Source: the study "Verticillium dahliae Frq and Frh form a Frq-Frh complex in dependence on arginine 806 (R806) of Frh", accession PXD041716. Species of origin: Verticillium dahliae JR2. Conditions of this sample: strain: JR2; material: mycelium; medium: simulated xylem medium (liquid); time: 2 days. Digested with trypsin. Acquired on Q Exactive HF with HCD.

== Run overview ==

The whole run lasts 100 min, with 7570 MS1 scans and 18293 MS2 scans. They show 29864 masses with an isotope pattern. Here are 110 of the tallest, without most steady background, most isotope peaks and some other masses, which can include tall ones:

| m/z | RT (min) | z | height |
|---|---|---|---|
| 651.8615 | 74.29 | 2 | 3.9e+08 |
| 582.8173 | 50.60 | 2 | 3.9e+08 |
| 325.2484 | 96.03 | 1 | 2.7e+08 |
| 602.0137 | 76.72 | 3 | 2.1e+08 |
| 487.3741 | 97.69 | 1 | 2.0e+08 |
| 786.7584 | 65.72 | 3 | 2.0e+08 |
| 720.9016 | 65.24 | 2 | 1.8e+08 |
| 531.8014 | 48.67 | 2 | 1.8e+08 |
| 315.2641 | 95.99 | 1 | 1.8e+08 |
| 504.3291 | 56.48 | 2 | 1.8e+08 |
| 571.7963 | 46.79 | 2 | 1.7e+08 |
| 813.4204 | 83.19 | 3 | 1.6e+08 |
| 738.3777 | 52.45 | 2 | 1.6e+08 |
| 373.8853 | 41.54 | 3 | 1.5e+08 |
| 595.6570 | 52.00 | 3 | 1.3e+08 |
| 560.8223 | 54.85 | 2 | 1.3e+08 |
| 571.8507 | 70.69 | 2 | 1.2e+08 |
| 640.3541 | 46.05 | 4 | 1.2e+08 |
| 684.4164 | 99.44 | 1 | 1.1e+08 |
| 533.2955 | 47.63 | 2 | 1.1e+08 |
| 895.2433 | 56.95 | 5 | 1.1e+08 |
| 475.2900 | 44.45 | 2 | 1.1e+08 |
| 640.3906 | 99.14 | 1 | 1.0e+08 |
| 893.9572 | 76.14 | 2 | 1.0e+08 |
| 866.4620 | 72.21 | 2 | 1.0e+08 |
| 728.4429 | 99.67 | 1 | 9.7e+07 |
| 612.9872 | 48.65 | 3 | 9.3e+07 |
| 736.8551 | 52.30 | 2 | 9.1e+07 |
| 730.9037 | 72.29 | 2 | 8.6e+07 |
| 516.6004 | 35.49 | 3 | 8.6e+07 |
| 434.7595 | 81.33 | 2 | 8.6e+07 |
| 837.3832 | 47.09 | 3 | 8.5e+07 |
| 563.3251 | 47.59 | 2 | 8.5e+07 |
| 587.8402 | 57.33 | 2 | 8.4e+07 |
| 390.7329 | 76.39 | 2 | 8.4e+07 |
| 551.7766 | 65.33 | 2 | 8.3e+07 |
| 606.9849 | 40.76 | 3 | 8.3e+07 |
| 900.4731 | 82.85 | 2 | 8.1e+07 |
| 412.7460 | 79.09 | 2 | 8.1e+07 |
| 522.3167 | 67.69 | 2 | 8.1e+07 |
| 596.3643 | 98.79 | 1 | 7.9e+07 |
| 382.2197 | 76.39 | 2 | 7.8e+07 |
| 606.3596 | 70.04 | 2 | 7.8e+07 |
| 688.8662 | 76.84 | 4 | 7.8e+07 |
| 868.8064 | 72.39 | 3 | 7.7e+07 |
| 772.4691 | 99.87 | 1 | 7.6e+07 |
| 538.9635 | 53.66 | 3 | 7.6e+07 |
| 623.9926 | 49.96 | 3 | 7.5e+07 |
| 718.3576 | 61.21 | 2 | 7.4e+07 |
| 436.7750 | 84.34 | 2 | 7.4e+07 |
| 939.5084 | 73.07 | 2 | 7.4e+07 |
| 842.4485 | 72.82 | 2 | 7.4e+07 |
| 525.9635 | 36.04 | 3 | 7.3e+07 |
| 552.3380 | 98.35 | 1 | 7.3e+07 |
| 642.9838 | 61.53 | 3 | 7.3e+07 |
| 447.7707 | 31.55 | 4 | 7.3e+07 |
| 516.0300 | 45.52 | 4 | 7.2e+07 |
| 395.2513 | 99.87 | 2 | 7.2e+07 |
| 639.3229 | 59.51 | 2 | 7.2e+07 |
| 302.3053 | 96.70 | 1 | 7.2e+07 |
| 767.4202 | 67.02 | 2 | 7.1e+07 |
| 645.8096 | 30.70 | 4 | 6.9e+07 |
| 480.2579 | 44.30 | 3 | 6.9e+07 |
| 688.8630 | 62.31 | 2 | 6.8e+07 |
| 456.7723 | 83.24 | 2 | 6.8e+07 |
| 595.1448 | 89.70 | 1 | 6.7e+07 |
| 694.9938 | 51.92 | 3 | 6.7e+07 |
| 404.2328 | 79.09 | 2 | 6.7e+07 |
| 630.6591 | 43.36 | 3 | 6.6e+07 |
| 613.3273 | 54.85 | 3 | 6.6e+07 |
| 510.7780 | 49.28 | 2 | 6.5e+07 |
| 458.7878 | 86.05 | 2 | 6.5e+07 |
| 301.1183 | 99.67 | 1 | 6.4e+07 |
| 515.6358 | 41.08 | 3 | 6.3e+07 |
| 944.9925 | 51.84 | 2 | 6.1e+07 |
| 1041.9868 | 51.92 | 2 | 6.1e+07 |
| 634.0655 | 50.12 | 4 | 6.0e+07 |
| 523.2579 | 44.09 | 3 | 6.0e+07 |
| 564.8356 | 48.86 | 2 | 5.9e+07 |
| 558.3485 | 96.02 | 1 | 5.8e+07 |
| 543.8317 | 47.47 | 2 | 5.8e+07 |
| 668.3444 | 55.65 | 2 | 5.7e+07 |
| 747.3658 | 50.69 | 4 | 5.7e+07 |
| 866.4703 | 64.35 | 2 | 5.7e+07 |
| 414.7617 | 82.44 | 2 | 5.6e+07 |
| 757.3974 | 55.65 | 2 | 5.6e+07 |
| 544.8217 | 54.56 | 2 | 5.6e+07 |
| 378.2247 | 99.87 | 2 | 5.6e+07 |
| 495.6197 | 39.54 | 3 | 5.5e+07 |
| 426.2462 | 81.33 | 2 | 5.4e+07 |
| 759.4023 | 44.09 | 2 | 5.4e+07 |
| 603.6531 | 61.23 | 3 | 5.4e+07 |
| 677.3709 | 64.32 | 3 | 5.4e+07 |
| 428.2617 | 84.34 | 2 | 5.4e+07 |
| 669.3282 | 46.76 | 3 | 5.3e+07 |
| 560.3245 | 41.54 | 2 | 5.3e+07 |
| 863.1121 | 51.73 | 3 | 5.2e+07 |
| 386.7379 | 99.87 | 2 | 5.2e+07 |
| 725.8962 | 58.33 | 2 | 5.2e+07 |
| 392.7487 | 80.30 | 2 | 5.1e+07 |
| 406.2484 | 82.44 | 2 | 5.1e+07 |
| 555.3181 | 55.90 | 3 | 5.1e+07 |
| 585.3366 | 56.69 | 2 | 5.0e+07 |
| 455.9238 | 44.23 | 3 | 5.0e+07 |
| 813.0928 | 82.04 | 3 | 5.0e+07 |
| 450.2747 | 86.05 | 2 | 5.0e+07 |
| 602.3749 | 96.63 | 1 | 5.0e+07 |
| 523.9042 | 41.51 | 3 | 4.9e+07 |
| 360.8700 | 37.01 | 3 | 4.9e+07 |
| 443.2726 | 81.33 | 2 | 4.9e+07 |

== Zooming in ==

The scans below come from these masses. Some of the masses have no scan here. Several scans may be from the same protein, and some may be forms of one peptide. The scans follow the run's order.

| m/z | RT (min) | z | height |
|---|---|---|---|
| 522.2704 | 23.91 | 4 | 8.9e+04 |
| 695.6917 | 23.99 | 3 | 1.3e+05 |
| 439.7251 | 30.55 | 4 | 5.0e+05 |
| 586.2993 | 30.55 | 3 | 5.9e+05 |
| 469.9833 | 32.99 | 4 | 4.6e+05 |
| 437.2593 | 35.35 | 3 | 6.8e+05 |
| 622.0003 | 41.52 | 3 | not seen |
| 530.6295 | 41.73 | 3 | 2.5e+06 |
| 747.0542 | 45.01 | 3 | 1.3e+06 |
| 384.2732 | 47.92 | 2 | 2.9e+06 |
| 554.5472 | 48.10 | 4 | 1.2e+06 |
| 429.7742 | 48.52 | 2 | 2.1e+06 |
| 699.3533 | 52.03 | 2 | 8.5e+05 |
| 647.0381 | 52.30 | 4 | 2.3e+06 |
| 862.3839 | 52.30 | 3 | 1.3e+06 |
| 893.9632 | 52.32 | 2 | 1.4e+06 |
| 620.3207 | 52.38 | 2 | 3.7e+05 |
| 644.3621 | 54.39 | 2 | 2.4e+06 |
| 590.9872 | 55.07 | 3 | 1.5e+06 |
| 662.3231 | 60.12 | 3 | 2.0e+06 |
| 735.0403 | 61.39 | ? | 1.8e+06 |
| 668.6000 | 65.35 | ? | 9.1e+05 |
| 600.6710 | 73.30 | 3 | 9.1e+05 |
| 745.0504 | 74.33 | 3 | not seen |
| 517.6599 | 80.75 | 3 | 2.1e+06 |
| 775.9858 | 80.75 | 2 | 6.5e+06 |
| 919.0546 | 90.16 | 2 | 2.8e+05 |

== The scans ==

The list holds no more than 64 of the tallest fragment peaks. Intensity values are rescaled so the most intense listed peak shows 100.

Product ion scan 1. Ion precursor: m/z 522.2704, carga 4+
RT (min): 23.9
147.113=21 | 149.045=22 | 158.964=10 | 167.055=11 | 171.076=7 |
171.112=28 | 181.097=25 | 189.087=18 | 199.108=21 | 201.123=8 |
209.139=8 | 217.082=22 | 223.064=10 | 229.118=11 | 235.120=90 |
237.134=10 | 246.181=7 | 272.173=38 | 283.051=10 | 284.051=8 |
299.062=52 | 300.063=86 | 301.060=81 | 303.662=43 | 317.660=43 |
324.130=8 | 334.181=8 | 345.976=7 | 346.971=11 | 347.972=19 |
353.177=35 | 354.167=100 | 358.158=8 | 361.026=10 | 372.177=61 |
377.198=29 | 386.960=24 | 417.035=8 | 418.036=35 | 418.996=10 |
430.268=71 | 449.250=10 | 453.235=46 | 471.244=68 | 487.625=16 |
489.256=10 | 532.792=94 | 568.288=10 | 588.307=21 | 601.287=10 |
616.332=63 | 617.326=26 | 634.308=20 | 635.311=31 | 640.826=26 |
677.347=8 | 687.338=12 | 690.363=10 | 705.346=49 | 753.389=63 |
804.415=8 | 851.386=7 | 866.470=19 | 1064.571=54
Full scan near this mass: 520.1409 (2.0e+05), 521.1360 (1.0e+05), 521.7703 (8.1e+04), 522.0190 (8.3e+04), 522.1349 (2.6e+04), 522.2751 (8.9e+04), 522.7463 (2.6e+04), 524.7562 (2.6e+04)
Sequence: HPHVYAVSEPTIHGEPSVK at M+2, probability 99%
From: Gylcosyl hydrolase 115 C-terminal domain-containing protein (BJF96_g2867, A0AA44WLR4)
Peak annotations: 354.167 is b3-H2O, 532.792 is y10^2+, 235.120 is b2, 430.268 is y4, 471.244 is b4, 616.332 is y6, 753.389 is y7, 372.177 is b3, 1064.571 is y10, 705.346 is b6, 453.235 is b4-H2O, 317.660 is b5^2+, 353.177 is b6^2+, 635.311 is int(PTIHGE), 377.198 is y7^2+, 171.112 is int(AV), 640.826 is y12^2+, 617.326 is y17^3+, 181.097 is int(PT-H2O), 217.082 is int(SE), 199.108 is int(PT), 588.307 is y11-H2O^2+, 147.113 is y1, 634.308 is b5, 866.470 is y8, 189.087 is int(SE-CO), 687.338 is b6-H2O, 237.134 is int(HV), 449.250 is int(PTIH), 568.288 is int(PHVYA), 690.363 is y13^2+, 209.139 is int(HV-CO), 324.130 is int(HGE), 804.415 is b7, 677.347 is a6, 246.181 is y2

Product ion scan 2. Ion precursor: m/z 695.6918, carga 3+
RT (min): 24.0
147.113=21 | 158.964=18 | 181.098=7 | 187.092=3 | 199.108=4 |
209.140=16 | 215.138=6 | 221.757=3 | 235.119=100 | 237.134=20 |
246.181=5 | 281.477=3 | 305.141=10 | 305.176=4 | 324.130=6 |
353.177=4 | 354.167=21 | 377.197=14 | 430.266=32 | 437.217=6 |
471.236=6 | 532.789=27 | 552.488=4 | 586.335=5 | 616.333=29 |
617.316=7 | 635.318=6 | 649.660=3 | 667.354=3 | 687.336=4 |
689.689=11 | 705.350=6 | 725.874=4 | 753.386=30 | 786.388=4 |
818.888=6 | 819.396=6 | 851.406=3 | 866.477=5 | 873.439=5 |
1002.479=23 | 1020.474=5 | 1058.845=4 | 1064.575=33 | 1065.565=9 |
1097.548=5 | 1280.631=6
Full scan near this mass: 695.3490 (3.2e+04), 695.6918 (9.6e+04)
Sequence: HPHVYAVSEPTIHGEPSVK at M+1, probability 99%
From: Gylcosyl hydrolase 115 C-terminal domain-containing protein (BJF96_g2867, A0AA44WLR4)
Peak annotations: 235.119 is b2, 1064.575 is y10, 430.266 is y4, 753.386 is y7, 616.333 is y6, 532.789 is y10^2+, 1002.479 is b9-H2O, 147.113 is y1, 354.167 is b3-H2O, 237.134 is int(HV), 209.140 is int(HV-CO), 377.197 is y7^2+, 689.689 is precursor-NH3^3+, 181.098 is int(PT-H2O), 617.316 is y17^3+, 819.396 is b15-H2O^2+ isotope, 215.138 is int(TI), 1280.631 is y12, 471.236 is int(HVYA), 324.130 is int(HGE), 635.318 is int(PTIHGE), 705.350 is b6, 437.217 is b8-H2O^2+, 818.888 is b15-H2O^2+, 873.439 is b8-H2O, 866.477 is y8, 246.181 is y2, 725.874 is y14^2+, 353.177 is b6^2+, 687.336 is b6-H2O, 199.108 is int(PT), 667.354 is int(PHVYAV)

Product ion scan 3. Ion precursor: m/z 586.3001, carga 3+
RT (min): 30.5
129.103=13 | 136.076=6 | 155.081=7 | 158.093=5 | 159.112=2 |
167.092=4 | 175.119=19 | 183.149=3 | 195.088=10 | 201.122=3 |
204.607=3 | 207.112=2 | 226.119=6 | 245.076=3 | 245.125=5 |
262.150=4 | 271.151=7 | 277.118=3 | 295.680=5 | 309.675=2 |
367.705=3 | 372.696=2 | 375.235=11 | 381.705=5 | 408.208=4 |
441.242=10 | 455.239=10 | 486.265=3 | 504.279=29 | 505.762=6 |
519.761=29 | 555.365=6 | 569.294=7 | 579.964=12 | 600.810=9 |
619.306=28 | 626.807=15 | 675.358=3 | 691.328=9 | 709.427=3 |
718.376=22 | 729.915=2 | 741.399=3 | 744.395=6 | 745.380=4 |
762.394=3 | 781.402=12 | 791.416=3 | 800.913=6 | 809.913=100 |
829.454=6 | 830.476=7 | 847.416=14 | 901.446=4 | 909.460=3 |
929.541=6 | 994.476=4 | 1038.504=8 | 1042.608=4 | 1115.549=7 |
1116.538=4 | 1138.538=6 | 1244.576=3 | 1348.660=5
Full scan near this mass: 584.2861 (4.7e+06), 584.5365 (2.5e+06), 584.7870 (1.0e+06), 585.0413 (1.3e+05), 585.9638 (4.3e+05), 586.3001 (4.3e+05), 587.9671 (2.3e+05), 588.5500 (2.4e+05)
Sequence: HGGRPIGSFEVDELSR at M+1, probability 99%
From: Glycogen debranching enzyme (BJF96_g10097, A0A2J8D574)
Peak annotations: 809.913 is y15^2+, 519.761 is b10^2+, 504.279 is y4, 619.306 is y5, 718.376 is y6, 175.119 is y1, 626.807 is b12^2+, 847.416 is y7, 579.964 is precursor-H2O^3+, 781.402 is y14^2+, 375.235 is y3, 455.239 is b9^2+, 195.088 is b2, 691.328 is b13^2+, 1038.504 is b10, 569.294 is b11^2+, 271.151 is int(GGR), 800.913 is y15-H2O^2+, 744.395 is b8-H2O, 1138.538 is y10, 381.705 is b8^2+, 245.125 is y2-NH3, 158.093 is y1-NH3, 1348.660 is y12, 262.150 is y2, 994.476 is y8, 167.092 is a2, 745.380 is b8-NH3, 408.208 is b4, 675.358 is b7, 245.076 is int(DE), 909.460 is b9, 762.394 is b8, 486.265 is y4-H2O, 277.118 is int(FE), 201.122 is int(LS), 204.607 is b4^2+, 309.675 is b6^2+, 372.696 is b8-H2O^2+

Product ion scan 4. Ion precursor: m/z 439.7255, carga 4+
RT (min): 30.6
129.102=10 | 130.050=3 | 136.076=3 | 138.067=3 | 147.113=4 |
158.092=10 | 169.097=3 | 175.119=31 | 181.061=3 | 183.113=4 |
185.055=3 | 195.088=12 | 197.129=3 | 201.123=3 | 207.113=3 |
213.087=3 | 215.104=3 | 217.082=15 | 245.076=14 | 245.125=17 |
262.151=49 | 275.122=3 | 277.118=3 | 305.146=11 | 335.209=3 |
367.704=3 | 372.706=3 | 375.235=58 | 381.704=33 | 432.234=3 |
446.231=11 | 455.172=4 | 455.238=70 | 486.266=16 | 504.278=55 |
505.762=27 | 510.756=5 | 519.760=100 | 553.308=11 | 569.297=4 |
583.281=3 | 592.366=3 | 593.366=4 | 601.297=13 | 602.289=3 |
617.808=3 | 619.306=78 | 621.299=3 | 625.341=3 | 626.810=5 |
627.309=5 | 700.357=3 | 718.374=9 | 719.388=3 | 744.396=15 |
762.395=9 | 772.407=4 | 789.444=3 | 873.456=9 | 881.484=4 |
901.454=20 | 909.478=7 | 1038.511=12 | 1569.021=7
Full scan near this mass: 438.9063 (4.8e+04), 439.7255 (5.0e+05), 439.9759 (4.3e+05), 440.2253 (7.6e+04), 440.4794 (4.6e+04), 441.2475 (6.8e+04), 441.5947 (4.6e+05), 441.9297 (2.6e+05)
Sequence: HGGRPIGSFEVDELSR, probability 99%
From: Glycogen debranching enzyme (BJF96_g10097, A0A2J8D574)
Peak annotations: 519.760 is b10^2+, 619.306 is y5, 455.238 is b9^2+, 375.235 is y3, 504.278 is y4, 262.151 is y2, 381.704 is b8^2+, 175.119 is y1, 245.125 is y2-NH3, 486.266 is y4-H2O, 217.082 is int(DE-CO), 744.396 is b8-H2O, 245.076 is int(DE), 601.297 is y5-H2O, 1038.511 is b10, 195.088 is b2, 446.231 is b9-H2O^2+, 158.092 is y1-NH3, 762.395 is b8, 718.374 is y6, 909.478 is b9, 627.309 is b12^2+ isotope, 510.756 is b10-H2O^2+, 626.810 is b12^2+, 183.113 is int(LS-H2O), 569.297 is b11^2+, 215.104 is int(VD), 617.808 is b12-H2O^2+, 201.123 is int(LS), 700.357 is y6-H2O, 277.118 is int(FE)

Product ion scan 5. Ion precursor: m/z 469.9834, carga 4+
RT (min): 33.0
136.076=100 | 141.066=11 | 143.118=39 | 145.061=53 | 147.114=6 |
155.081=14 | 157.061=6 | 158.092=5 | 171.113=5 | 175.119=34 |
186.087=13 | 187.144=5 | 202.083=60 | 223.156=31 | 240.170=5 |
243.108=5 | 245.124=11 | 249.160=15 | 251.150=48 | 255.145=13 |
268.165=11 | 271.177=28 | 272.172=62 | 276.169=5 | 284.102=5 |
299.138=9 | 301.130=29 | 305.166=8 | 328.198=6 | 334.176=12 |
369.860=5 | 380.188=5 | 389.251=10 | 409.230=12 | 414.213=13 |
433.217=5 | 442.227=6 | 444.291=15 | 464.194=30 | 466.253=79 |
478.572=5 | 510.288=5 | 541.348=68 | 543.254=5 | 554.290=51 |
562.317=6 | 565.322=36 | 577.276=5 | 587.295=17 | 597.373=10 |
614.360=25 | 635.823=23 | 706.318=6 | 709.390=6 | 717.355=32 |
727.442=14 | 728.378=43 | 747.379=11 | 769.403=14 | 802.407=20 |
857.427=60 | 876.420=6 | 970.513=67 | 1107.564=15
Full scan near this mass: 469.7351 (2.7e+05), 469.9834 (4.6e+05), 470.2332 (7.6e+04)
Sequence: SGGAGLYYHLEYVGHPR at M+1, probability 99%
From: Gylcosyl hydrolase 115 C-terminal domain-containing protein (BJF96_g2867, A0AA44WLR4)
Peak annotations: 136.076 is immonium Y, 466.253 is y4, 970.513 is y8, 272.172 is y2, 202.083 is b3, 857.427 is y7, 145.061 is b2, 554.290 is y9^2+, 251.150 is int(HL), 728.378 is y6, 143.118 is int(GL-CO), 565.322 is y5, 175.119 is y1, 717.355 is y11^2+, 223.156 is int(HL-CO), 464.194 is int(YYH), 301.130 is int(YH), 635.823 is y10^2+, 802.407 is y13^2+, 1107.564 is y9, 255.145 is y2-NH3, 186.087 is int(GGA), 414.213 is int(YHL), 409.230 is y3, 334.176 is int(GLY), 171.113 is int(GL), 369.860 is y9^3+, 158.092 is y1-NH3, 243.108 is int(GGAG), 478.572 is y11^3+, 543.254 is int(YHLE), 577.276 is int(LYYH)

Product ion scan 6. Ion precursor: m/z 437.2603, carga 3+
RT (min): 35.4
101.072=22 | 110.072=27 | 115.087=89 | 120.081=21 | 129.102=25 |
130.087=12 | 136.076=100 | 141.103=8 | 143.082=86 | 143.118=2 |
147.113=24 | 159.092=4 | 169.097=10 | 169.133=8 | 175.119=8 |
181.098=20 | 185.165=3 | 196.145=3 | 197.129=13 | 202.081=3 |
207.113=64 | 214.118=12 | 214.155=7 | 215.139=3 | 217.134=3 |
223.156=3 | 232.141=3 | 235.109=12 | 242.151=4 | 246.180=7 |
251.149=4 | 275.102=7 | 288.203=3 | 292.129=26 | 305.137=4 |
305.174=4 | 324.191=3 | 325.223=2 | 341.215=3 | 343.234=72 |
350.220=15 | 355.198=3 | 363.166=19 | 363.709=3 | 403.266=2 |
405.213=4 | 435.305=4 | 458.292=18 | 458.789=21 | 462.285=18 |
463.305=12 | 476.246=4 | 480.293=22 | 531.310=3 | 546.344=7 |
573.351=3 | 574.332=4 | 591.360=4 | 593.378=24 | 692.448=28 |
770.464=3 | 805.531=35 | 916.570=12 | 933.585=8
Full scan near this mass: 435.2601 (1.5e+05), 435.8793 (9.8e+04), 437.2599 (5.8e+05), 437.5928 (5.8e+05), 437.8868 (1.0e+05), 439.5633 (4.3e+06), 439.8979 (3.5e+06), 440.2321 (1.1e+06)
Sequence: AAAYQLVLHPVK, probability 99%
From: Gylcosyl hydrolase 115 C-terminal domain-containing protein (BJF96_g2867, A0AA44WLR4)
Peak annotations: 136.076 is immonium Y, 115.087 is a2, 143.082 is b2, 343.234 is y3, 207.113 is int(AY-CO), 805.531 is y7, 692.448 is y6, 110.072 is immonium H, 292.129 is int(YQ), 129.102 is y1-H2O, 147.113 is y1, 593.378 is y5, 480.293 is y4, 101.072 is immonium Q, 458.789 is y8-NH3^2+, 363.166 is int(AYQ), 462.285 is y4-H2O, 350.220 is int(VLH), 197.129 is int(PV), 214.118 is b3, 130.087 is y1-NH3, 463.305 is int(LVLH), 916.570 is y8-NH3, 235.109 is int(AY), 933.585 is y8, 169.133 is int(PV-CO), 246.180 is y2, 214.155 is int(QL-CO), 242.151 is int(QL), 251.149 is int(LH), 405.213 is int(YQL), 223.156 is int(LH-CO), 403.266 is y7^2+, 325.223 is y3-H2O

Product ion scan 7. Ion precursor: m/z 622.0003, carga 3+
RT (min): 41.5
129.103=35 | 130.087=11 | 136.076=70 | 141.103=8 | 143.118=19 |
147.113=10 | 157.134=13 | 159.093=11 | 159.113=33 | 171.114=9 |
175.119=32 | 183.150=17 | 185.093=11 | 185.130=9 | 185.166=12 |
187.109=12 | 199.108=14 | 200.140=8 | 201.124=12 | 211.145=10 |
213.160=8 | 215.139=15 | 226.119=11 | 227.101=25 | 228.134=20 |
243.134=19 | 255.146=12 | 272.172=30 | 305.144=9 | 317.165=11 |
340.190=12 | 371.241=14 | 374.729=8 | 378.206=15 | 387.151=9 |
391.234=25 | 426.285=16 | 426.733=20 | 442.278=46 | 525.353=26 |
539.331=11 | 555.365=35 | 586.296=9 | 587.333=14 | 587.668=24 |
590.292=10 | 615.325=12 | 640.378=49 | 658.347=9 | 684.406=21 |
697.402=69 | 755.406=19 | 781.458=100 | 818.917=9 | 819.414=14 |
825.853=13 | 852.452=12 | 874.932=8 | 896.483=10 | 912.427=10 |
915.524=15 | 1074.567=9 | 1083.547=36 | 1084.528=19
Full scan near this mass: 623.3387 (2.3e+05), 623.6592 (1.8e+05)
Sequence: [Carbamidomethyl]-RVLVDGPSSDPELAVPR, probability 70%; alternatively something else, probability 30%
From: Large ribosomal subunit protein eL14 domain-containing protein (BJF96_g8771, A0A2J8E1S0), if the peptide is right
Peak annotations: 781.458 is y7, 697.402 is b6, 640.378 is b5, 442.278 is y4, 1083.547 is b10, 555.365 is y5, 175.119 is y1, 272.172 is y2, 525.353 is b4, 391.234 is y7^2+, 227.101 is int(PE), 684.406 is y6, 143.118 is int(AV-CO), 243.134 is int(EL), 426.285 is b3, 215.139 is int(EL-CO), 199.108 is int(PE-CO), 371.241 is y3, 157.134 is int(LA-CO), 185.166 is int(VL-CO), 340.190 is int(PEL), 255.146 is y2-NH3, 185.093 is int(PS), 896.483 is y8, 171.114 is int(AV), 387.151 is int(PSSD), 185.130 is int(LA), 213.160 is int(VL)

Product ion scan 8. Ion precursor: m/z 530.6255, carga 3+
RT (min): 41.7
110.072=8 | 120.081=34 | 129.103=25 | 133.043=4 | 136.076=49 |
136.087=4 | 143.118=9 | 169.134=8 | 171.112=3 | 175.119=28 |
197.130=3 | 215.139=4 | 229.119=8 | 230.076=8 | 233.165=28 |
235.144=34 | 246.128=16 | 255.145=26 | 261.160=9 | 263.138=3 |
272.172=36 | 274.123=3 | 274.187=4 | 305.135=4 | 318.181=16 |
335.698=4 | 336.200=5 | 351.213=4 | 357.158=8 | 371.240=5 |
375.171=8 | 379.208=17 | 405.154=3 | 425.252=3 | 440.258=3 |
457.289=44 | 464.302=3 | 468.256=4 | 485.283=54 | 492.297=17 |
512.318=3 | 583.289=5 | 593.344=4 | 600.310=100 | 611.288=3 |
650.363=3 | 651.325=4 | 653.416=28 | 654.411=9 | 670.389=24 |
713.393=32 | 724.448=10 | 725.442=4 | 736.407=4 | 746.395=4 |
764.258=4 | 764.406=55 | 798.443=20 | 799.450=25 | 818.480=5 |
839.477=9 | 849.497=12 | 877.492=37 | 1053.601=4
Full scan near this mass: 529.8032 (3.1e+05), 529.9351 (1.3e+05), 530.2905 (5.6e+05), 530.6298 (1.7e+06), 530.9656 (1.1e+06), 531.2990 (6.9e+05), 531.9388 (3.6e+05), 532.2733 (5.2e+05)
Sequence: GLAHITGGGLIDNVPR, probability 90%
From: ATP-grasp domain-containing protein (BJF96_g4621, A0A2J8EQ78)
Peak annotations: 600.310 is y5, 764.406 is b9, 485.283 is y4, 877.492 is b10, 272.172 is y2, 713.393 is y6, 175.119 is y1, 255.145 is y2-NH3, 492.297 is b5, 379.208 is b4, 849.497 is a10, 143.118 is a2, 169.134 is int(VP-CO), 110.072 is immonium H, 230.076 is int(DN), 229.119 is int(ID), 583.289 is y5-NH3, 371.240 is y3, 215.139 is int(IT), 593.344 is b6, 746.395 is b9-H2O, 736.407 is a9, 351.213 is a4, 468.256 is y4-NH3, 464.302 is a5, 197.130 is int(VP), 650.363 is b7, 171.112 is b2

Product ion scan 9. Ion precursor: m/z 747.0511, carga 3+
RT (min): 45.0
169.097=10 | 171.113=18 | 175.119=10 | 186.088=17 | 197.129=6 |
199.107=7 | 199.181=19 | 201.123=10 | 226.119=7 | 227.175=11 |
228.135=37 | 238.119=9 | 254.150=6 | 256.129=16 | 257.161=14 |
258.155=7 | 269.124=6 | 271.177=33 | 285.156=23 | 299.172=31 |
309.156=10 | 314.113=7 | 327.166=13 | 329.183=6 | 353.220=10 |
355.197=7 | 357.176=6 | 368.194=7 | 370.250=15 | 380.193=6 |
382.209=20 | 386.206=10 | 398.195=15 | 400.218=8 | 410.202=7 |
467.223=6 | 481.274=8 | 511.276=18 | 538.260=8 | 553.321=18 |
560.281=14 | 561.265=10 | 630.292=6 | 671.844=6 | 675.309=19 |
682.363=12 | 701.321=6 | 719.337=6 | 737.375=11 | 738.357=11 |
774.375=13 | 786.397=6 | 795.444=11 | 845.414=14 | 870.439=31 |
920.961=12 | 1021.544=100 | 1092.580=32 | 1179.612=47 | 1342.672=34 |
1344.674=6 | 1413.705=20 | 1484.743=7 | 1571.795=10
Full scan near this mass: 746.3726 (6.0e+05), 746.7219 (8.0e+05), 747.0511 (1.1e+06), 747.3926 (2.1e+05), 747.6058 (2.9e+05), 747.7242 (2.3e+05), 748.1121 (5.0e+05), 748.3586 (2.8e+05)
Sequence: LGGAVTPASAAYSAPELEHQLR at M+1, probability 99%
From: 4-coumarate-CoA ligase (BJF96_g3819, A0A2J8C788)
Peak annotations: 1021.544 is y8, 1179.612 is y10, 228.135 is b3, 1342.672 is y11, 271.177 is y2-NH3, 1092.580 is y9, 299.172 is b4, 870.439 is y16^2+, 285.156 is int(GGAV), 1413.705 is y12, 511.276 is y8^2+, 553.321 is y4, 171.113 is b2, 186.088 is int(GGA), 256.129 is int(PAS), 327.166 is int(PASA), 920.961 is y17^2+, 682.363 is y5, 795.444 is y6, 561.265 is int(PASAAY), 175.119 is y1, 1571.795 is y14, 201.123 is int(VT), 169.097 is int(PA), 238.119 is int(PAS-H2O), 481.274 is b6-H2O, 1484.743 is y13, 199.107 is int(TP), 380.193 is int(LEH), 329.183 is int(GAVT), 357.176 is int(TPAS), 671.844 is y11^2+, 786.397 is y14^2+

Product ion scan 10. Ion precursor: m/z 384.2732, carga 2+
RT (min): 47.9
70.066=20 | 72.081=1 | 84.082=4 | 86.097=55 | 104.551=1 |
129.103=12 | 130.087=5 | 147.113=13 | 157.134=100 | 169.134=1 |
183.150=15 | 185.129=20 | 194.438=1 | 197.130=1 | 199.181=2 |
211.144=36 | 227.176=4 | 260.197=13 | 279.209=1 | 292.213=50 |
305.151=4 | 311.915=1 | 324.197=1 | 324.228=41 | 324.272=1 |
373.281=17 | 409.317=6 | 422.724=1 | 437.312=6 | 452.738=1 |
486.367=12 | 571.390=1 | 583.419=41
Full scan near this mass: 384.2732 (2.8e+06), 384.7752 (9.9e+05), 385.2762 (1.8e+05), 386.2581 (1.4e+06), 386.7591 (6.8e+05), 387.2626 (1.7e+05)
Sequence: ALPLLIK, probability 98%
From: Trehalase (BJF96_g7524, A0A2J8BWL3)
Peak annotations: 157.134 is a2, 86.097 is immonium L/I, 292.213 is y5^2+, 324.228 is int(LPL), 583.419 is y5, 211.144 is int(LP), 185.129 is b2, 70.066 is immonium P, 373.281 is y3, 183.150 is int(LP-CO), 147.113 is y1, 260.197 is y2, 486.367 is y4, 129.103 is y1-H2O, 437.312 is int(LPLL), 130.087 is y1-NH3, 84.082 is immonium K-NH3, 227.176 is int(LL), 199.181 is int(LL-CO)

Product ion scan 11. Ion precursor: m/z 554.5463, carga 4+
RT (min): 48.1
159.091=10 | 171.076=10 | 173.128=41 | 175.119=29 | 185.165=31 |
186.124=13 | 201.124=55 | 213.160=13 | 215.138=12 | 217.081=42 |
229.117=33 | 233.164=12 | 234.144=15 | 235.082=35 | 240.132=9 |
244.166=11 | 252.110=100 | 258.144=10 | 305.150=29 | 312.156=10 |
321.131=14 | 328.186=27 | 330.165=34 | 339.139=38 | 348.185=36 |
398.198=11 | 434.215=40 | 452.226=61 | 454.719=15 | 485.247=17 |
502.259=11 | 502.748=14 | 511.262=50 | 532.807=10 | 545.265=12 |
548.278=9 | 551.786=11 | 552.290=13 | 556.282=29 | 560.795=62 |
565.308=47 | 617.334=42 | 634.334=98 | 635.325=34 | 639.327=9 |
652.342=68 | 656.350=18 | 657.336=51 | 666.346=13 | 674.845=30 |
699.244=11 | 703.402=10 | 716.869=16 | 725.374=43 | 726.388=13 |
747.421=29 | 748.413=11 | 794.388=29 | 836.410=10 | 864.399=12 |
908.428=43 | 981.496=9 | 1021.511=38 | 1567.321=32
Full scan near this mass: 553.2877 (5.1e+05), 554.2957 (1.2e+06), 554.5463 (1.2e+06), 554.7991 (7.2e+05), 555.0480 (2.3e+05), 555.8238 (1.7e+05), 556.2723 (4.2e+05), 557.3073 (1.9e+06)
Sequence: NHSLLSLTDIVLNHTAHNSK at M+1, probability 99%
From: Glycogen debranching enzyme (BJF96_g10097, A0A2J8D574)
Peak annotations: 252.110 is b2, 634.334 is b6-H2O, 652.342 is b6, 560.795 is y10^2+, 452.226 is b4, 201.124 is int(SL), 657.336 is y6, 511.262 is y9^2+, 565.308 is b5, 725.374 is y13^2+, 908.428 is y8, 217.081 is int(TD), 617.334 is y11^2+, 173.128 is int(SL-CO), 434.215 is b4-H2O, 1021.511 is y9, 339.139 is b3, 348.185 is y3, 235.082 is b2-NH3, 330.165 is int(LTD), 229.117 is int(DI), 185.165 is int(IV-CO), 674.845 is y12^2+, 556.282 is y5, 747.421 is b7-H2O, 794.388 is y7, 328.186 is int(DIV), 485.247 is y4, 716.869 is y13-NH3^2+, 454.719 is y8^2+, 234.144 is y2, 321.131 is b3-H2O, 502.748 is y9-NH3^2+, 552.290 is y10-NH3^2+, 213.160 is int(IV), 666.346 is y12-NH3^2+, 215.138 is int(LT), 502.259 is y9-H2O^2+, 551.786 is y10-H2O^2+, 312.156 is int(LTD-H2O), 639.327 is y6-H2O, 981.496 is b9, 548.278 is b5-NH3

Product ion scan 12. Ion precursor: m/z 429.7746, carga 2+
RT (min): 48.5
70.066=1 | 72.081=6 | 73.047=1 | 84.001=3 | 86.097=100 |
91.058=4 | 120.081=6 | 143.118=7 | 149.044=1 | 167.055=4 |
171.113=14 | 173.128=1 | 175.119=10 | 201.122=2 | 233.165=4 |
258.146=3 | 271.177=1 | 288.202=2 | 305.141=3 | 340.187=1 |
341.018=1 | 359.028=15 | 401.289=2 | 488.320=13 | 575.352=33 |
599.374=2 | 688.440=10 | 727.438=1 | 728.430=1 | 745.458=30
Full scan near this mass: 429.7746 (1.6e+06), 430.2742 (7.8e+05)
Sequence: LGLSSLIR, probability 95%
From: Glycogen debranching enzyme (BJF96_g10097, A0A2J8D574)
Peak annotations: 86.097 is immonium L/I, 575.352 is y5, 745.458 is y7, 171.113 is b2, 488.320 is y4, 688.440 is y6, 175.119 is y1, 143.118 is a2, 258.146 is int(GLS), 401.289 is y3, 201.122 is int(LS), 288.202 is y2, 271.177 is y2-NH3, 173.128 is int(LS-CO), 728.430 is y7-NH3

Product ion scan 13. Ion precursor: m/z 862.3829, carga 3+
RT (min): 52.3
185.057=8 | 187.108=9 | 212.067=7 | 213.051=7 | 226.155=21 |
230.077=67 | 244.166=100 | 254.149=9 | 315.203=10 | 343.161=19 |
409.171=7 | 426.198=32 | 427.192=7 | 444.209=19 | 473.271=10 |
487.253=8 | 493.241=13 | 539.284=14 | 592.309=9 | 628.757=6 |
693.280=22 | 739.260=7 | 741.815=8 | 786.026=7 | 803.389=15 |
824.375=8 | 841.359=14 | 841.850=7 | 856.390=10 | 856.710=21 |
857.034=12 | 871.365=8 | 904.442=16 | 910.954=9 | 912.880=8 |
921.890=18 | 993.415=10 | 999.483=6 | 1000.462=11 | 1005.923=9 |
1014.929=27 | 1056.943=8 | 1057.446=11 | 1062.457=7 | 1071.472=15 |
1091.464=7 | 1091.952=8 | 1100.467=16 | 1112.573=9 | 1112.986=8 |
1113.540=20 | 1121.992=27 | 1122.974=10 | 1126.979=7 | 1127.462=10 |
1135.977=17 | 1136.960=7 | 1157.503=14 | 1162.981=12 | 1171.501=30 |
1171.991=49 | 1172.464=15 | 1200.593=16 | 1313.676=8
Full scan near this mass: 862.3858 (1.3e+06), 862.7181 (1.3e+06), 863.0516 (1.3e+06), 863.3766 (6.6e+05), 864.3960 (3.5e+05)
Sequence: DNLTLWTSSEAEPAQTGSGESAAPK plus a calcium ion in place of two protons (+37.947 Da), site not determined, probability 90%
From: 14-3-3 domain-containing protein (BJF96_g4740, A0A444S428)
Peak annotations: 244.166 is y2, 230.077 is b2, 426.198 is b4-H2O, 1014.929 is y20^2+, 1121.992 is y22^2+, 226.155 is y2-H2O, 856.710 is precursor-NH3^3+, 343.161 is b3, 444.209 is b4, 921.890 is y19^2+, 904.442 is y10, 1200.593 is y13, 803.389 is y9, 1071.472 is y21^2+, 539.284 is b5-H2O, 315.203 is y3, 473.271 is y5, 1005.923 is y20-H2O^2+, 871.365 is y18^2+, 912.880 is y19-H2O^2+, 1112.986 is y22-H2O^2+, 1062.457 is y21-H2O^2+, 213.051 is b2-NH3, 212.067 is b2-H2O, 786.026 is y23^3+

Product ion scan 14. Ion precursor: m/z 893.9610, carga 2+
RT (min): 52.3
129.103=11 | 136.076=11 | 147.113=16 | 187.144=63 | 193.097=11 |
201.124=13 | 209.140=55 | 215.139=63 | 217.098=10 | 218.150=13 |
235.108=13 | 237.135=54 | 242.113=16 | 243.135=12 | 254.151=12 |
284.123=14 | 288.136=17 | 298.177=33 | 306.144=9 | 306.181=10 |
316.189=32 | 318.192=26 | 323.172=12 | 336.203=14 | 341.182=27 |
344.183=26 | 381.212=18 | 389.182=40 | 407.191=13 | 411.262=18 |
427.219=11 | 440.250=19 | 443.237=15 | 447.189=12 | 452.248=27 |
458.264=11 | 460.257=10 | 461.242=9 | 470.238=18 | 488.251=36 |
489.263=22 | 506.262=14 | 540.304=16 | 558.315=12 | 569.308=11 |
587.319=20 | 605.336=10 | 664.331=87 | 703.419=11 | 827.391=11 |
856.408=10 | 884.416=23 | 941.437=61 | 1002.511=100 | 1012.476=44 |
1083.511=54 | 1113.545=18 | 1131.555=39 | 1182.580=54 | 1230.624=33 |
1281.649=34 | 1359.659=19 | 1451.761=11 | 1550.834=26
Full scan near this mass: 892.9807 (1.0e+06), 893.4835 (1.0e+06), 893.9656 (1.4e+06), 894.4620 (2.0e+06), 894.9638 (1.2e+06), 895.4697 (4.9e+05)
Sequence: FSATVVVAAGGYPDAYAK, probability 99%
From: ATP-grasp domain-containing protein (BJF96_g4621, A0A2J8EQ78)
Peak annotations: 664.331 is y6, 941.437 is y9, 1182.580 is y12, 1083.511 is y11, 1012.476 is y10, 389.182 is b4-H2O, 488.251 is b5-H2O, 1281.649 is y13, 452.248 is y4, 884.416 is y8, 587.319 is b6-H2O, 381.212 is y3, 288.136 is b3-H2O, 147.113 is y1, 284.123 is int(PDA), 506.262 is b5, 201.124 is y2-NH3, 235.108 is b2, 218.150 is y2, 407.191 is b4, 447.189 is int(YPDA), 129.103 is y1-H2O, 827.391 is y7, 136.076 is immonium Y, 217.098 is b2-H2O, 306.144 is b3

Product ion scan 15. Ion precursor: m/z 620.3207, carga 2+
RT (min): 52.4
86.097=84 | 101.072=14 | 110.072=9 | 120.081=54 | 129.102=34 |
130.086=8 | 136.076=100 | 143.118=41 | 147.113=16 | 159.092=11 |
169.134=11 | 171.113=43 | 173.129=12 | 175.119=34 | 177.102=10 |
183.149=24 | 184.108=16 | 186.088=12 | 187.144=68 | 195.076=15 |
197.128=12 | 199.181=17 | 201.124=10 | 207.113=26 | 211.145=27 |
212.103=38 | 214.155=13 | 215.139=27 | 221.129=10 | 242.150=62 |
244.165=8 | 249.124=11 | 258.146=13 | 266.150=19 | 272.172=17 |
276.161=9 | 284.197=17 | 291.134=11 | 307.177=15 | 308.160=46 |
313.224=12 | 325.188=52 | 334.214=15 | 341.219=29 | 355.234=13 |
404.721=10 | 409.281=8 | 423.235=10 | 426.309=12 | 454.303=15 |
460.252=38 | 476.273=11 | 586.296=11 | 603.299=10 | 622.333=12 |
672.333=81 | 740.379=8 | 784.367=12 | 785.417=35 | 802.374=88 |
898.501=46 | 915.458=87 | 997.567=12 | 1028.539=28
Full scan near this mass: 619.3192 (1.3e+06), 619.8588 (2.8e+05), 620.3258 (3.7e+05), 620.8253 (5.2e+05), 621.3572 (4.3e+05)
Sequence: NPLIESYFTR, probability 99%
From: Glycogen debranching enzyme (BJF96_g10097, A0A2J8D574)
Peak annotations: 136.076 is immonium Y, 802.374 is y6, 915.458 is y7, 86.097 is immonium L/I, 120.081 is immonium F, 325.188 is b3, 308.160 is b3-NH3, 212.103 is b2, 175.119 is y1, 1028.539 is y8, 211.145 is int(PL), 183.149 is int(PL-CO), 184.108 is a2, 307.177 is b3-H2O, 195.076 is b2-NH3, 784.367 is y6-H2O, 249.124 is int(FT), 586.296 is y4, 221.129 is int(FT-CO), 423.235 is y3

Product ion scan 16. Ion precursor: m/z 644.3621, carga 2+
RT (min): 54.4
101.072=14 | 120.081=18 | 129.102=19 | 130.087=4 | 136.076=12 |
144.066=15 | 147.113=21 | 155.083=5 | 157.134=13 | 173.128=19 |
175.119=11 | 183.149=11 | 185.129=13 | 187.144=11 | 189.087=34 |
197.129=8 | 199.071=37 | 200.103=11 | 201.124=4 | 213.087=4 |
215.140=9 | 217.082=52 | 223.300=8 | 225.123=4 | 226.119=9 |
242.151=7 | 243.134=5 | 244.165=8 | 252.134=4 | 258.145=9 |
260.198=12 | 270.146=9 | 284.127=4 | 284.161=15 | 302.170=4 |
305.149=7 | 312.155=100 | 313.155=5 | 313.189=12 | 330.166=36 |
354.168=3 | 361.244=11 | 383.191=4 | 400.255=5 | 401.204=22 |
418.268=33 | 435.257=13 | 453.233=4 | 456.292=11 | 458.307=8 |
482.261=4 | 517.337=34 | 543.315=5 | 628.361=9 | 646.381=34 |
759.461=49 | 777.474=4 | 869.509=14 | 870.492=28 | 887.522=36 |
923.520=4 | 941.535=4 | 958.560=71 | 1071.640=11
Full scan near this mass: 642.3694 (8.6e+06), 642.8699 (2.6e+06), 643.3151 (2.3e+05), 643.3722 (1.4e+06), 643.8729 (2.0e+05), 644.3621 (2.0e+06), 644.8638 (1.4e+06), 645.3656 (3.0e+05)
Sequence: DTLAQLEVGTLK, probability 99%
From: Cytochrome b5 heme-binding domain-containing protein (BJF96_g2893, A0A2J8EGE5)
Peak annotations: 312.155 is b3-H2O, 958.560 is y9, 217.082 is b2, 759.461 is y7, 199.071 is b2-H2O, 887.522 is y8, 330.166 is b3, 517.337 is y5, 189.087 is a2, 646.381 is y6, 418.268 is y4, 870.492 is y8-NH3, 401.204 is b4, 147.113 is y1, 129.102 is y1-H2O, 101.072 is immonium Q, 869.509 is y8-H2O, 185.129 is int(LA), 157.134 is int(LA-CO), 435.257 is y8-H2O^2+, 313.189 is int(LAQ), 260.198 is y2, 187.144 is int(TL-CO), 200.103 is int(AQ), 1071.640 is y10, 361.244 is y3, 628.361 is y6-H2O, 258.145 is int(VGT), 215.140 is int(TL), 197.129 is int(TL-H2O), 242.151 is int(QL), 400.255 is y4-H2O, 243.134 is int(LE), 383.191 is b4-H2O, 130.087 is y1-NH3, 302.170 is a3, 225.123 is int(LE-H2O), 941.535 is y9-NH3

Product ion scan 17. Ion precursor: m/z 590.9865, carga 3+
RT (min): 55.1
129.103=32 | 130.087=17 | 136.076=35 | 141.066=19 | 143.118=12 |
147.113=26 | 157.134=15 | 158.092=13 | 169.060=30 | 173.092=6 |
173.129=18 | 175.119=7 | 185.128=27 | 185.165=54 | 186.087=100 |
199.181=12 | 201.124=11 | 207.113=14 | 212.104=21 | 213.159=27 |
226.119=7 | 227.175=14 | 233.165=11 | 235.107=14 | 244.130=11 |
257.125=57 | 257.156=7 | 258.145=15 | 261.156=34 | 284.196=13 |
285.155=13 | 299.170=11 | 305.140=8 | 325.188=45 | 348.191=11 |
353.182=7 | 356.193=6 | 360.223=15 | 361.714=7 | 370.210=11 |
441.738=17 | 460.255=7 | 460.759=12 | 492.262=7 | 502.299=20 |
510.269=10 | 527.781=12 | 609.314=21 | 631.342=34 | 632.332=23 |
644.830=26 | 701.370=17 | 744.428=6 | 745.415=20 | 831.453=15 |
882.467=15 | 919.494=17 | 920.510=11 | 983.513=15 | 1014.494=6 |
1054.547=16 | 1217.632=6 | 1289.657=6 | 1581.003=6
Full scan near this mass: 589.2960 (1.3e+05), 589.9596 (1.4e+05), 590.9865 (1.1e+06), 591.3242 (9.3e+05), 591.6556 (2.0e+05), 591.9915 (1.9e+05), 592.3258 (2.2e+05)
Sequence: VIAVNATAAESLEAAVNK, probability 90%
From: ATP-grasp domain-containing protein (BJF96_g4621, A0A2J8EQ78)
Peak annotations: 185.165 is a2, 631.342 is y6, 261.156 is y2, 129.103 is y1-H2O, 213.159 is b2, 147.113 is y1, 502.299 is y5, 130.087 is y1-NH3, 360.223 is y3, 831.453 is y8, 284.196 is b3, 285.155 is int(AVN), 244.130 is y2-NH3, 356.193 is int(AVNA), 1014.494 is y10-NH3, 744.428 is y7

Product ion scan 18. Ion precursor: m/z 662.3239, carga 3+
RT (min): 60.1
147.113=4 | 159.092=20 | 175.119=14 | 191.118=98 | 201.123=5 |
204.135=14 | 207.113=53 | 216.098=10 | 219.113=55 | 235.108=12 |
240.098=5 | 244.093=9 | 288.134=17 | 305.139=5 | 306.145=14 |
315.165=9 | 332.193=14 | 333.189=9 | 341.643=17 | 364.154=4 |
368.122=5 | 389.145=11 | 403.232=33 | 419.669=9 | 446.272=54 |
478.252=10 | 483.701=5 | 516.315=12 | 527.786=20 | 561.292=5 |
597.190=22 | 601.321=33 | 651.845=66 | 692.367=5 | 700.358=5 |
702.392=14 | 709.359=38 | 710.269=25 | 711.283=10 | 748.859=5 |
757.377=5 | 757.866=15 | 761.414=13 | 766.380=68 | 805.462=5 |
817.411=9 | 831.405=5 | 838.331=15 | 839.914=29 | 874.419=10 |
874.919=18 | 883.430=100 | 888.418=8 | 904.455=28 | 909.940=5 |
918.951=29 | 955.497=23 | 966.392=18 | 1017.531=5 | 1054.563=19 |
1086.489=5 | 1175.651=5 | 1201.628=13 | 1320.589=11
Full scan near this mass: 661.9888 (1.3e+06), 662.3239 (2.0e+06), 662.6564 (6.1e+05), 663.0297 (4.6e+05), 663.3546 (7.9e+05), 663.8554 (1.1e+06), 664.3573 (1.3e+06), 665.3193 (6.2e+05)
Sequence: not identified
Some peaks fit a peptide that may have been co-isolated: NDHDDLQQISDWIAQGK/3 at m/z 661.65, with 147.113 is y1, 204.135 is y2, 332.193 is y3, 403.232 is y4, 516.315 is y5, 597.190 is b5, 702.392 is y6, 710.269 is b6, 838.331 is b7, 904.455 is y8, 966.392 is b8, 1017.531 is y9

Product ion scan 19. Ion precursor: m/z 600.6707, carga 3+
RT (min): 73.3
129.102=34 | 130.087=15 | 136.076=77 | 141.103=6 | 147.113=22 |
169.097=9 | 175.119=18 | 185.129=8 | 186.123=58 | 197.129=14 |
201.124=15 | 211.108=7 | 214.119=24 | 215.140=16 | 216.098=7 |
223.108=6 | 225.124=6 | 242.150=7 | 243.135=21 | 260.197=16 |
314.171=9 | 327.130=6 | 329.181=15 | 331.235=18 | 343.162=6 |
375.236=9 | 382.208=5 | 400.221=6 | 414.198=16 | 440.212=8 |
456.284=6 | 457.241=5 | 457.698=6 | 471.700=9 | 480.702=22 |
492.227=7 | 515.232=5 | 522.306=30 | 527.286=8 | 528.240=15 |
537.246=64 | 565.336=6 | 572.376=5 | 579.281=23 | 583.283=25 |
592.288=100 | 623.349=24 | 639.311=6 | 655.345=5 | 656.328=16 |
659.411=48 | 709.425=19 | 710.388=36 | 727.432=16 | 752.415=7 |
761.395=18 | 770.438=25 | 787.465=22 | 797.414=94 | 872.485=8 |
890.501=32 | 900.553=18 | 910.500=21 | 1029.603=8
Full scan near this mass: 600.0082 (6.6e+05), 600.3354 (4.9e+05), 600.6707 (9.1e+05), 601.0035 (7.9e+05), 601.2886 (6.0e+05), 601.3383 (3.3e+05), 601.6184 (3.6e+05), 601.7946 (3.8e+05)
Sequence: KVDLLASYLSSTFSLR, probability 99%
From: 60S ribosomal protein L6 (BJF96_g4829, A0A2J8C4L0)
Peak annotations: 797.414 is y7, 136.076 is immonium Y, 710.388 is y6, 890.501 is b8, 522.306 is y4, 623.349 is y5, 910.500 is y8, 709.425 is b7-H2O, 175.119 is y1, 727.432 is b7, 375.236 is y3, 872.485 is b8-H2O, 456.284 is b4

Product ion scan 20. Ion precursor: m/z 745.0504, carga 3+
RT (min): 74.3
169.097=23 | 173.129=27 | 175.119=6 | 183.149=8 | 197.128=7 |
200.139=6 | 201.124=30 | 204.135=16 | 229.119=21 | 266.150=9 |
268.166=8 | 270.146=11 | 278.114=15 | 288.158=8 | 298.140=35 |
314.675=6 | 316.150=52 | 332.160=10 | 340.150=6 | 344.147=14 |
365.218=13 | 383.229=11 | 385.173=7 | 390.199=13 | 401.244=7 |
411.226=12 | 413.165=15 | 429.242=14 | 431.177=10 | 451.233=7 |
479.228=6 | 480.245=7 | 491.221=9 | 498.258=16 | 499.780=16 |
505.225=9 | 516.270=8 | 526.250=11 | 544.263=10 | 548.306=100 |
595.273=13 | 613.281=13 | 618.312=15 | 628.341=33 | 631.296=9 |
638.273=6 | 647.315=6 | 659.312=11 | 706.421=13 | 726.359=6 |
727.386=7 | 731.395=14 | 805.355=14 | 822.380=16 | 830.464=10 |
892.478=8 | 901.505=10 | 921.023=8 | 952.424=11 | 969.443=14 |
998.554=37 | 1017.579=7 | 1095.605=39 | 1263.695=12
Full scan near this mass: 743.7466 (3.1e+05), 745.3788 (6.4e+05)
Sequence: no confident match

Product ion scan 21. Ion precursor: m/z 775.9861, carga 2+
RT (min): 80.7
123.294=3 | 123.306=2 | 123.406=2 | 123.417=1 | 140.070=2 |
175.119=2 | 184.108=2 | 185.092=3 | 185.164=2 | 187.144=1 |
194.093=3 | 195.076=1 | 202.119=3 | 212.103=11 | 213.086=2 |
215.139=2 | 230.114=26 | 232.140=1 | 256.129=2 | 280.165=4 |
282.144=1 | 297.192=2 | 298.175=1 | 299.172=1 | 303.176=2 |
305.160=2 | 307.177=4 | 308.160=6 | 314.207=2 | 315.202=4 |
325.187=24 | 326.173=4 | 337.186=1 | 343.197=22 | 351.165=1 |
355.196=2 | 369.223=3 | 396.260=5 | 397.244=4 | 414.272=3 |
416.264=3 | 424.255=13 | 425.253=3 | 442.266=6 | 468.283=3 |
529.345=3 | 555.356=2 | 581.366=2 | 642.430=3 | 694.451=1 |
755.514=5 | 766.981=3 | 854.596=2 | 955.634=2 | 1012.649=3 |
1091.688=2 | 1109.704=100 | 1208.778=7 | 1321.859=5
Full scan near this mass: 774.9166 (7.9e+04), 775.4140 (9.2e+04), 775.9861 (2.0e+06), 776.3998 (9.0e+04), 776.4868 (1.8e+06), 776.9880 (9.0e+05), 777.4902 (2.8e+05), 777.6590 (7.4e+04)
Sequence: QTLVPGTVLILLAGR, probability 99%
From: 60S ribosomal protein L6 (BJF96_g4829, A0A2J8C4L0)
Peak annotations: 1109.704 is y11, 230.114 is b2, 325.187 is b3-H2O, 343.197 is b3, 424.255 is b4-H2O, 212.103 is b2-H2O, 1208.778 is y12, 442.266 is b4, 1321.859 is y13, 755.514 is y7, 315.202 is a3, 326.173 is b3-NH3, 1012.649 is y10, 642.430 is y6, 766.981 is precursor-H2O^2+, 414.272 is a4, 529.345 is y5, 468.283 is int(PGTVL), 202.119 is a2, 416.264 is y4, 555.356 is y11^2+, 215.139 is int(TL), 303.176 is y3, 1091.688 is y11-H2O, 175.119 is y1, 213.086 is b2-NH3, 581.366 is int(PGTVLI), 256.129 is int(PGT), 955.634 is y9, 314.207 is int(TLV), 355.196 is int(VPGT), 187.144 is int(TL-CO), 232.140 is y2

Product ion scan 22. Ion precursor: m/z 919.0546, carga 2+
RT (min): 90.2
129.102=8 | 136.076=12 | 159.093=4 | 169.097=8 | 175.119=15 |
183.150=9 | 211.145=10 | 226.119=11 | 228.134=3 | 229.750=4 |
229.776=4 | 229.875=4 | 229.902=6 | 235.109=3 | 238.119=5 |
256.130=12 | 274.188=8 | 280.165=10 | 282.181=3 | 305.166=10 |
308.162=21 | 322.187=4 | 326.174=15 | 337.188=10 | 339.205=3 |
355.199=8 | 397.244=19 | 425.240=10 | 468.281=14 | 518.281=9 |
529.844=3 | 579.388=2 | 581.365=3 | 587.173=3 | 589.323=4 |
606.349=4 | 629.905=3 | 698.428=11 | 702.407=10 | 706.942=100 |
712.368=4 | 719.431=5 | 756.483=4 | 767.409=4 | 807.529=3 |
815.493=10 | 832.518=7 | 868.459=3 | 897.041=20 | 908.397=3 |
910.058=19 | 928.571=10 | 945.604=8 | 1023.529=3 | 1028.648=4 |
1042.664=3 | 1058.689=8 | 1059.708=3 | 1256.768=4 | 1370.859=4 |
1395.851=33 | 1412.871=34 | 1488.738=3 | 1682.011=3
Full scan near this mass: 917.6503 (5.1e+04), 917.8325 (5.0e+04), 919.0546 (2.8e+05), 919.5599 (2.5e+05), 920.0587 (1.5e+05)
Sequence: [Gln->pyro-Glu]-QTLVPGTVLILLAGRFR, probability 99%
From: 60S ribosomal protein L6 (BJF96_g4829, A0A2J8C4L0)
Peak annotations: 706.942 is y13^2+, 1412.871 is y13, 1395.851 is y13-NH3, 308.162 is b3-H2O, 397.244 is a4, 910.058 is precursor-H2O^2+, 326.174 is b3, 175.119 is y1, 468.281 is int(PGTVL), 256.130 is int(PGT), 698.428 is y13-NH3^2+, 928.571 is y8-NH3, 702.407 is y6-NH3, 305.166 is y2-NH3, 815.493 is y7-NH3, 425.240 is b4, 518.281 is y4-NH3, 355.199 is int(VPGT), 1058.689 is y9, 945.604 is y8, 832.518 is y7, 238.119 is int(PGT-H2O), 719.431 is y6, 589.323 is y5-NH3, 322.187 is y2, 756.483 is y14^2+, 606.349 is y5, 629.905 is y11^2+, 529.844 is y9^2+, 581.365 is int(PGTVLI), 579.388 is y10^2+

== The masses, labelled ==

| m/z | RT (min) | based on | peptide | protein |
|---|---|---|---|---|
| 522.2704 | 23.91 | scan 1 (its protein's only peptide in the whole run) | HPHVYAVSEPTIHGEPSVK at M+2 | Gylcosyl hydrolase 115 C-terminal domain-containing protein (A0AA44WLR4) (rests on one peptide) |
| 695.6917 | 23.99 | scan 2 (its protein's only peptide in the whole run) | HPHVYAVSEPTIHGEPSVK at M+1 | Gylcosyl hydrolase 115 C-terminal domain-containing protein (A0AA44WLR4) (rests on one peptide) |
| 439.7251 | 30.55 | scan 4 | HGGRPIGSFEVDELSR | Glycogen debranching enzyme (A0A2J8D574) |
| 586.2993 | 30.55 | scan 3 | HGGRPIGSFEVDELSR at M+1 | Glycogen debranching enzyme (A0A2J8D574) |
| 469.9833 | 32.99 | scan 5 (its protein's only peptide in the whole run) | SGGAGLYYHLEYVGHPR at M+1 | Gylcosyl hydrolase 115 C-terminal domain-containing protein (A0AA44WLR4) (rests on one peptide) |
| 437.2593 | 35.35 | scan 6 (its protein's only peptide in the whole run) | AAAYQLVLHPVK | Gylcosyl hydrolase 115 C-terminal domain-containing protein (A0AA44WLR4) (rests on one peptide) |
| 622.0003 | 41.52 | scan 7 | [Carbamidomethyl]-RVLVDGPSSDPELAVPR (uncertain) | Large ribosomal subunit protein eL14 domain-containing protein (A0A2J8E1S0), if the peptide is right |
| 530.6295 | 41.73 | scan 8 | GLAHITGGGLIDNVPR | ATP-grasp domain-containing protein (A0A2J8EQ78) |
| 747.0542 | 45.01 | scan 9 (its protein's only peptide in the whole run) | LGGAVTPASAAYSAPELEHQLR at M+1 | 4-coumarate-CoA ligase (A0A2J8C788) (rests on one peptide) |
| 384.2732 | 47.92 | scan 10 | ALPLLIK | Trehalase (A0A2J8BWL3) |
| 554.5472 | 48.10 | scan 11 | NHSLLSLTDIVLNHTAHNSK at M+1 | Glycogen debranching enzyme (A0A2J8D574) |
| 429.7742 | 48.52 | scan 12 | LGLSSLIR | Glycogen debranching enzyme (A0A2J8D574) |
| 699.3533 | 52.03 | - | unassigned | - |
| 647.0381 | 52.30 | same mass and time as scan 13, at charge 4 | DNLTLWTSSEAEPAQTGSGESAAPK and a calcium ion in place of two protons (+37.947 Da), position not fixed by the fragments | 14-3-3 domain-containing protein (A0A444S428) |
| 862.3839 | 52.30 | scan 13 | DNLTLWTSSEAEPAQTGSGESAAPK, carrying a calcium ion in place of two protons (+37.947 Da) at an undetermined site | 14-3-3 domain-containing protein (A0A444S428) |
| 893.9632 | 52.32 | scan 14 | FSATVVVAAGGYPDAYAK | ATP-grasp domain-containing protein (A0A2J8EQ78) |
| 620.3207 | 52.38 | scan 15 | NPLIESYFTR | Glycogen debranching enzyme (A0A2J8D574) |
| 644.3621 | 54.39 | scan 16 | DTLAQLEVGTLK | Cytochrome b5 heme-binding domain-containing protein (A0A2J8EGE5) |
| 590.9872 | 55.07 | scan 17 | VIAVNATAAESLEAAVNK | ATP-grasp domain-containing protein (A0A2J8EQ78) |
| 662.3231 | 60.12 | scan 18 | unassigned | - |
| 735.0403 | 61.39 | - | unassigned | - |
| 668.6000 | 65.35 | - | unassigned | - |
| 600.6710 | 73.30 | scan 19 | KVDLLASYLSSTFSLR | 60S ribosomal protein L6 (A0A2J8C4L0) |
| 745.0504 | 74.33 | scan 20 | unassigned | - |
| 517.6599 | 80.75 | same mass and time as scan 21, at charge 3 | QTLVPGTVLILLAGR | 60S ribosomal protein L6 (A0A2J8C4L0) |
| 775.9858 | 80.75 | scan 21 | QTLVPGTVLILLAGR | 60S ribosomal protein L6 (A0A2J8C4L0) |
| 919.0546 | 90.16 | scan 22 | [Gln->pyro-Glu]-QTLVPGTVLILLAGRFR | 60S ribosomal protein L6 (A0A2J8C4L0) |

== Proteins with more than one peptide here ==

- Scans 1, 2, 5 and 6: 3 peptides of Gylcosyl hydrolase 115 C-terminal domain-containing protein (BJF96_g2867, A0AA44WLR4). These scans cover residues 153-171, 389-405 and 545-556 of its 970 residues.
- Scans 3, 4, 11, 12 and 15: 4 peptides of Glycogen debranching enzyme (BJF96_g10097, A0A2J8D574). These scans cover residues 227-246, 465-474, 606-613 and 631-646 of its 1571 residues.
- Scans 8, 14 and 17: 3 peptides of ATP-grasp domain-containing protein (BJF96_g4621, A0A2J8EQ78). These scans cover residues 338-355, 391-408 and 689-704 of its 798 residues.
- Scans 19, 21 and 22: 3 peptides of 60S ribosomal protein L6 (BJF96_g4829, A0A2J8C4L0). These scans cover residues 52-68 and 177-192 of its 202 residues.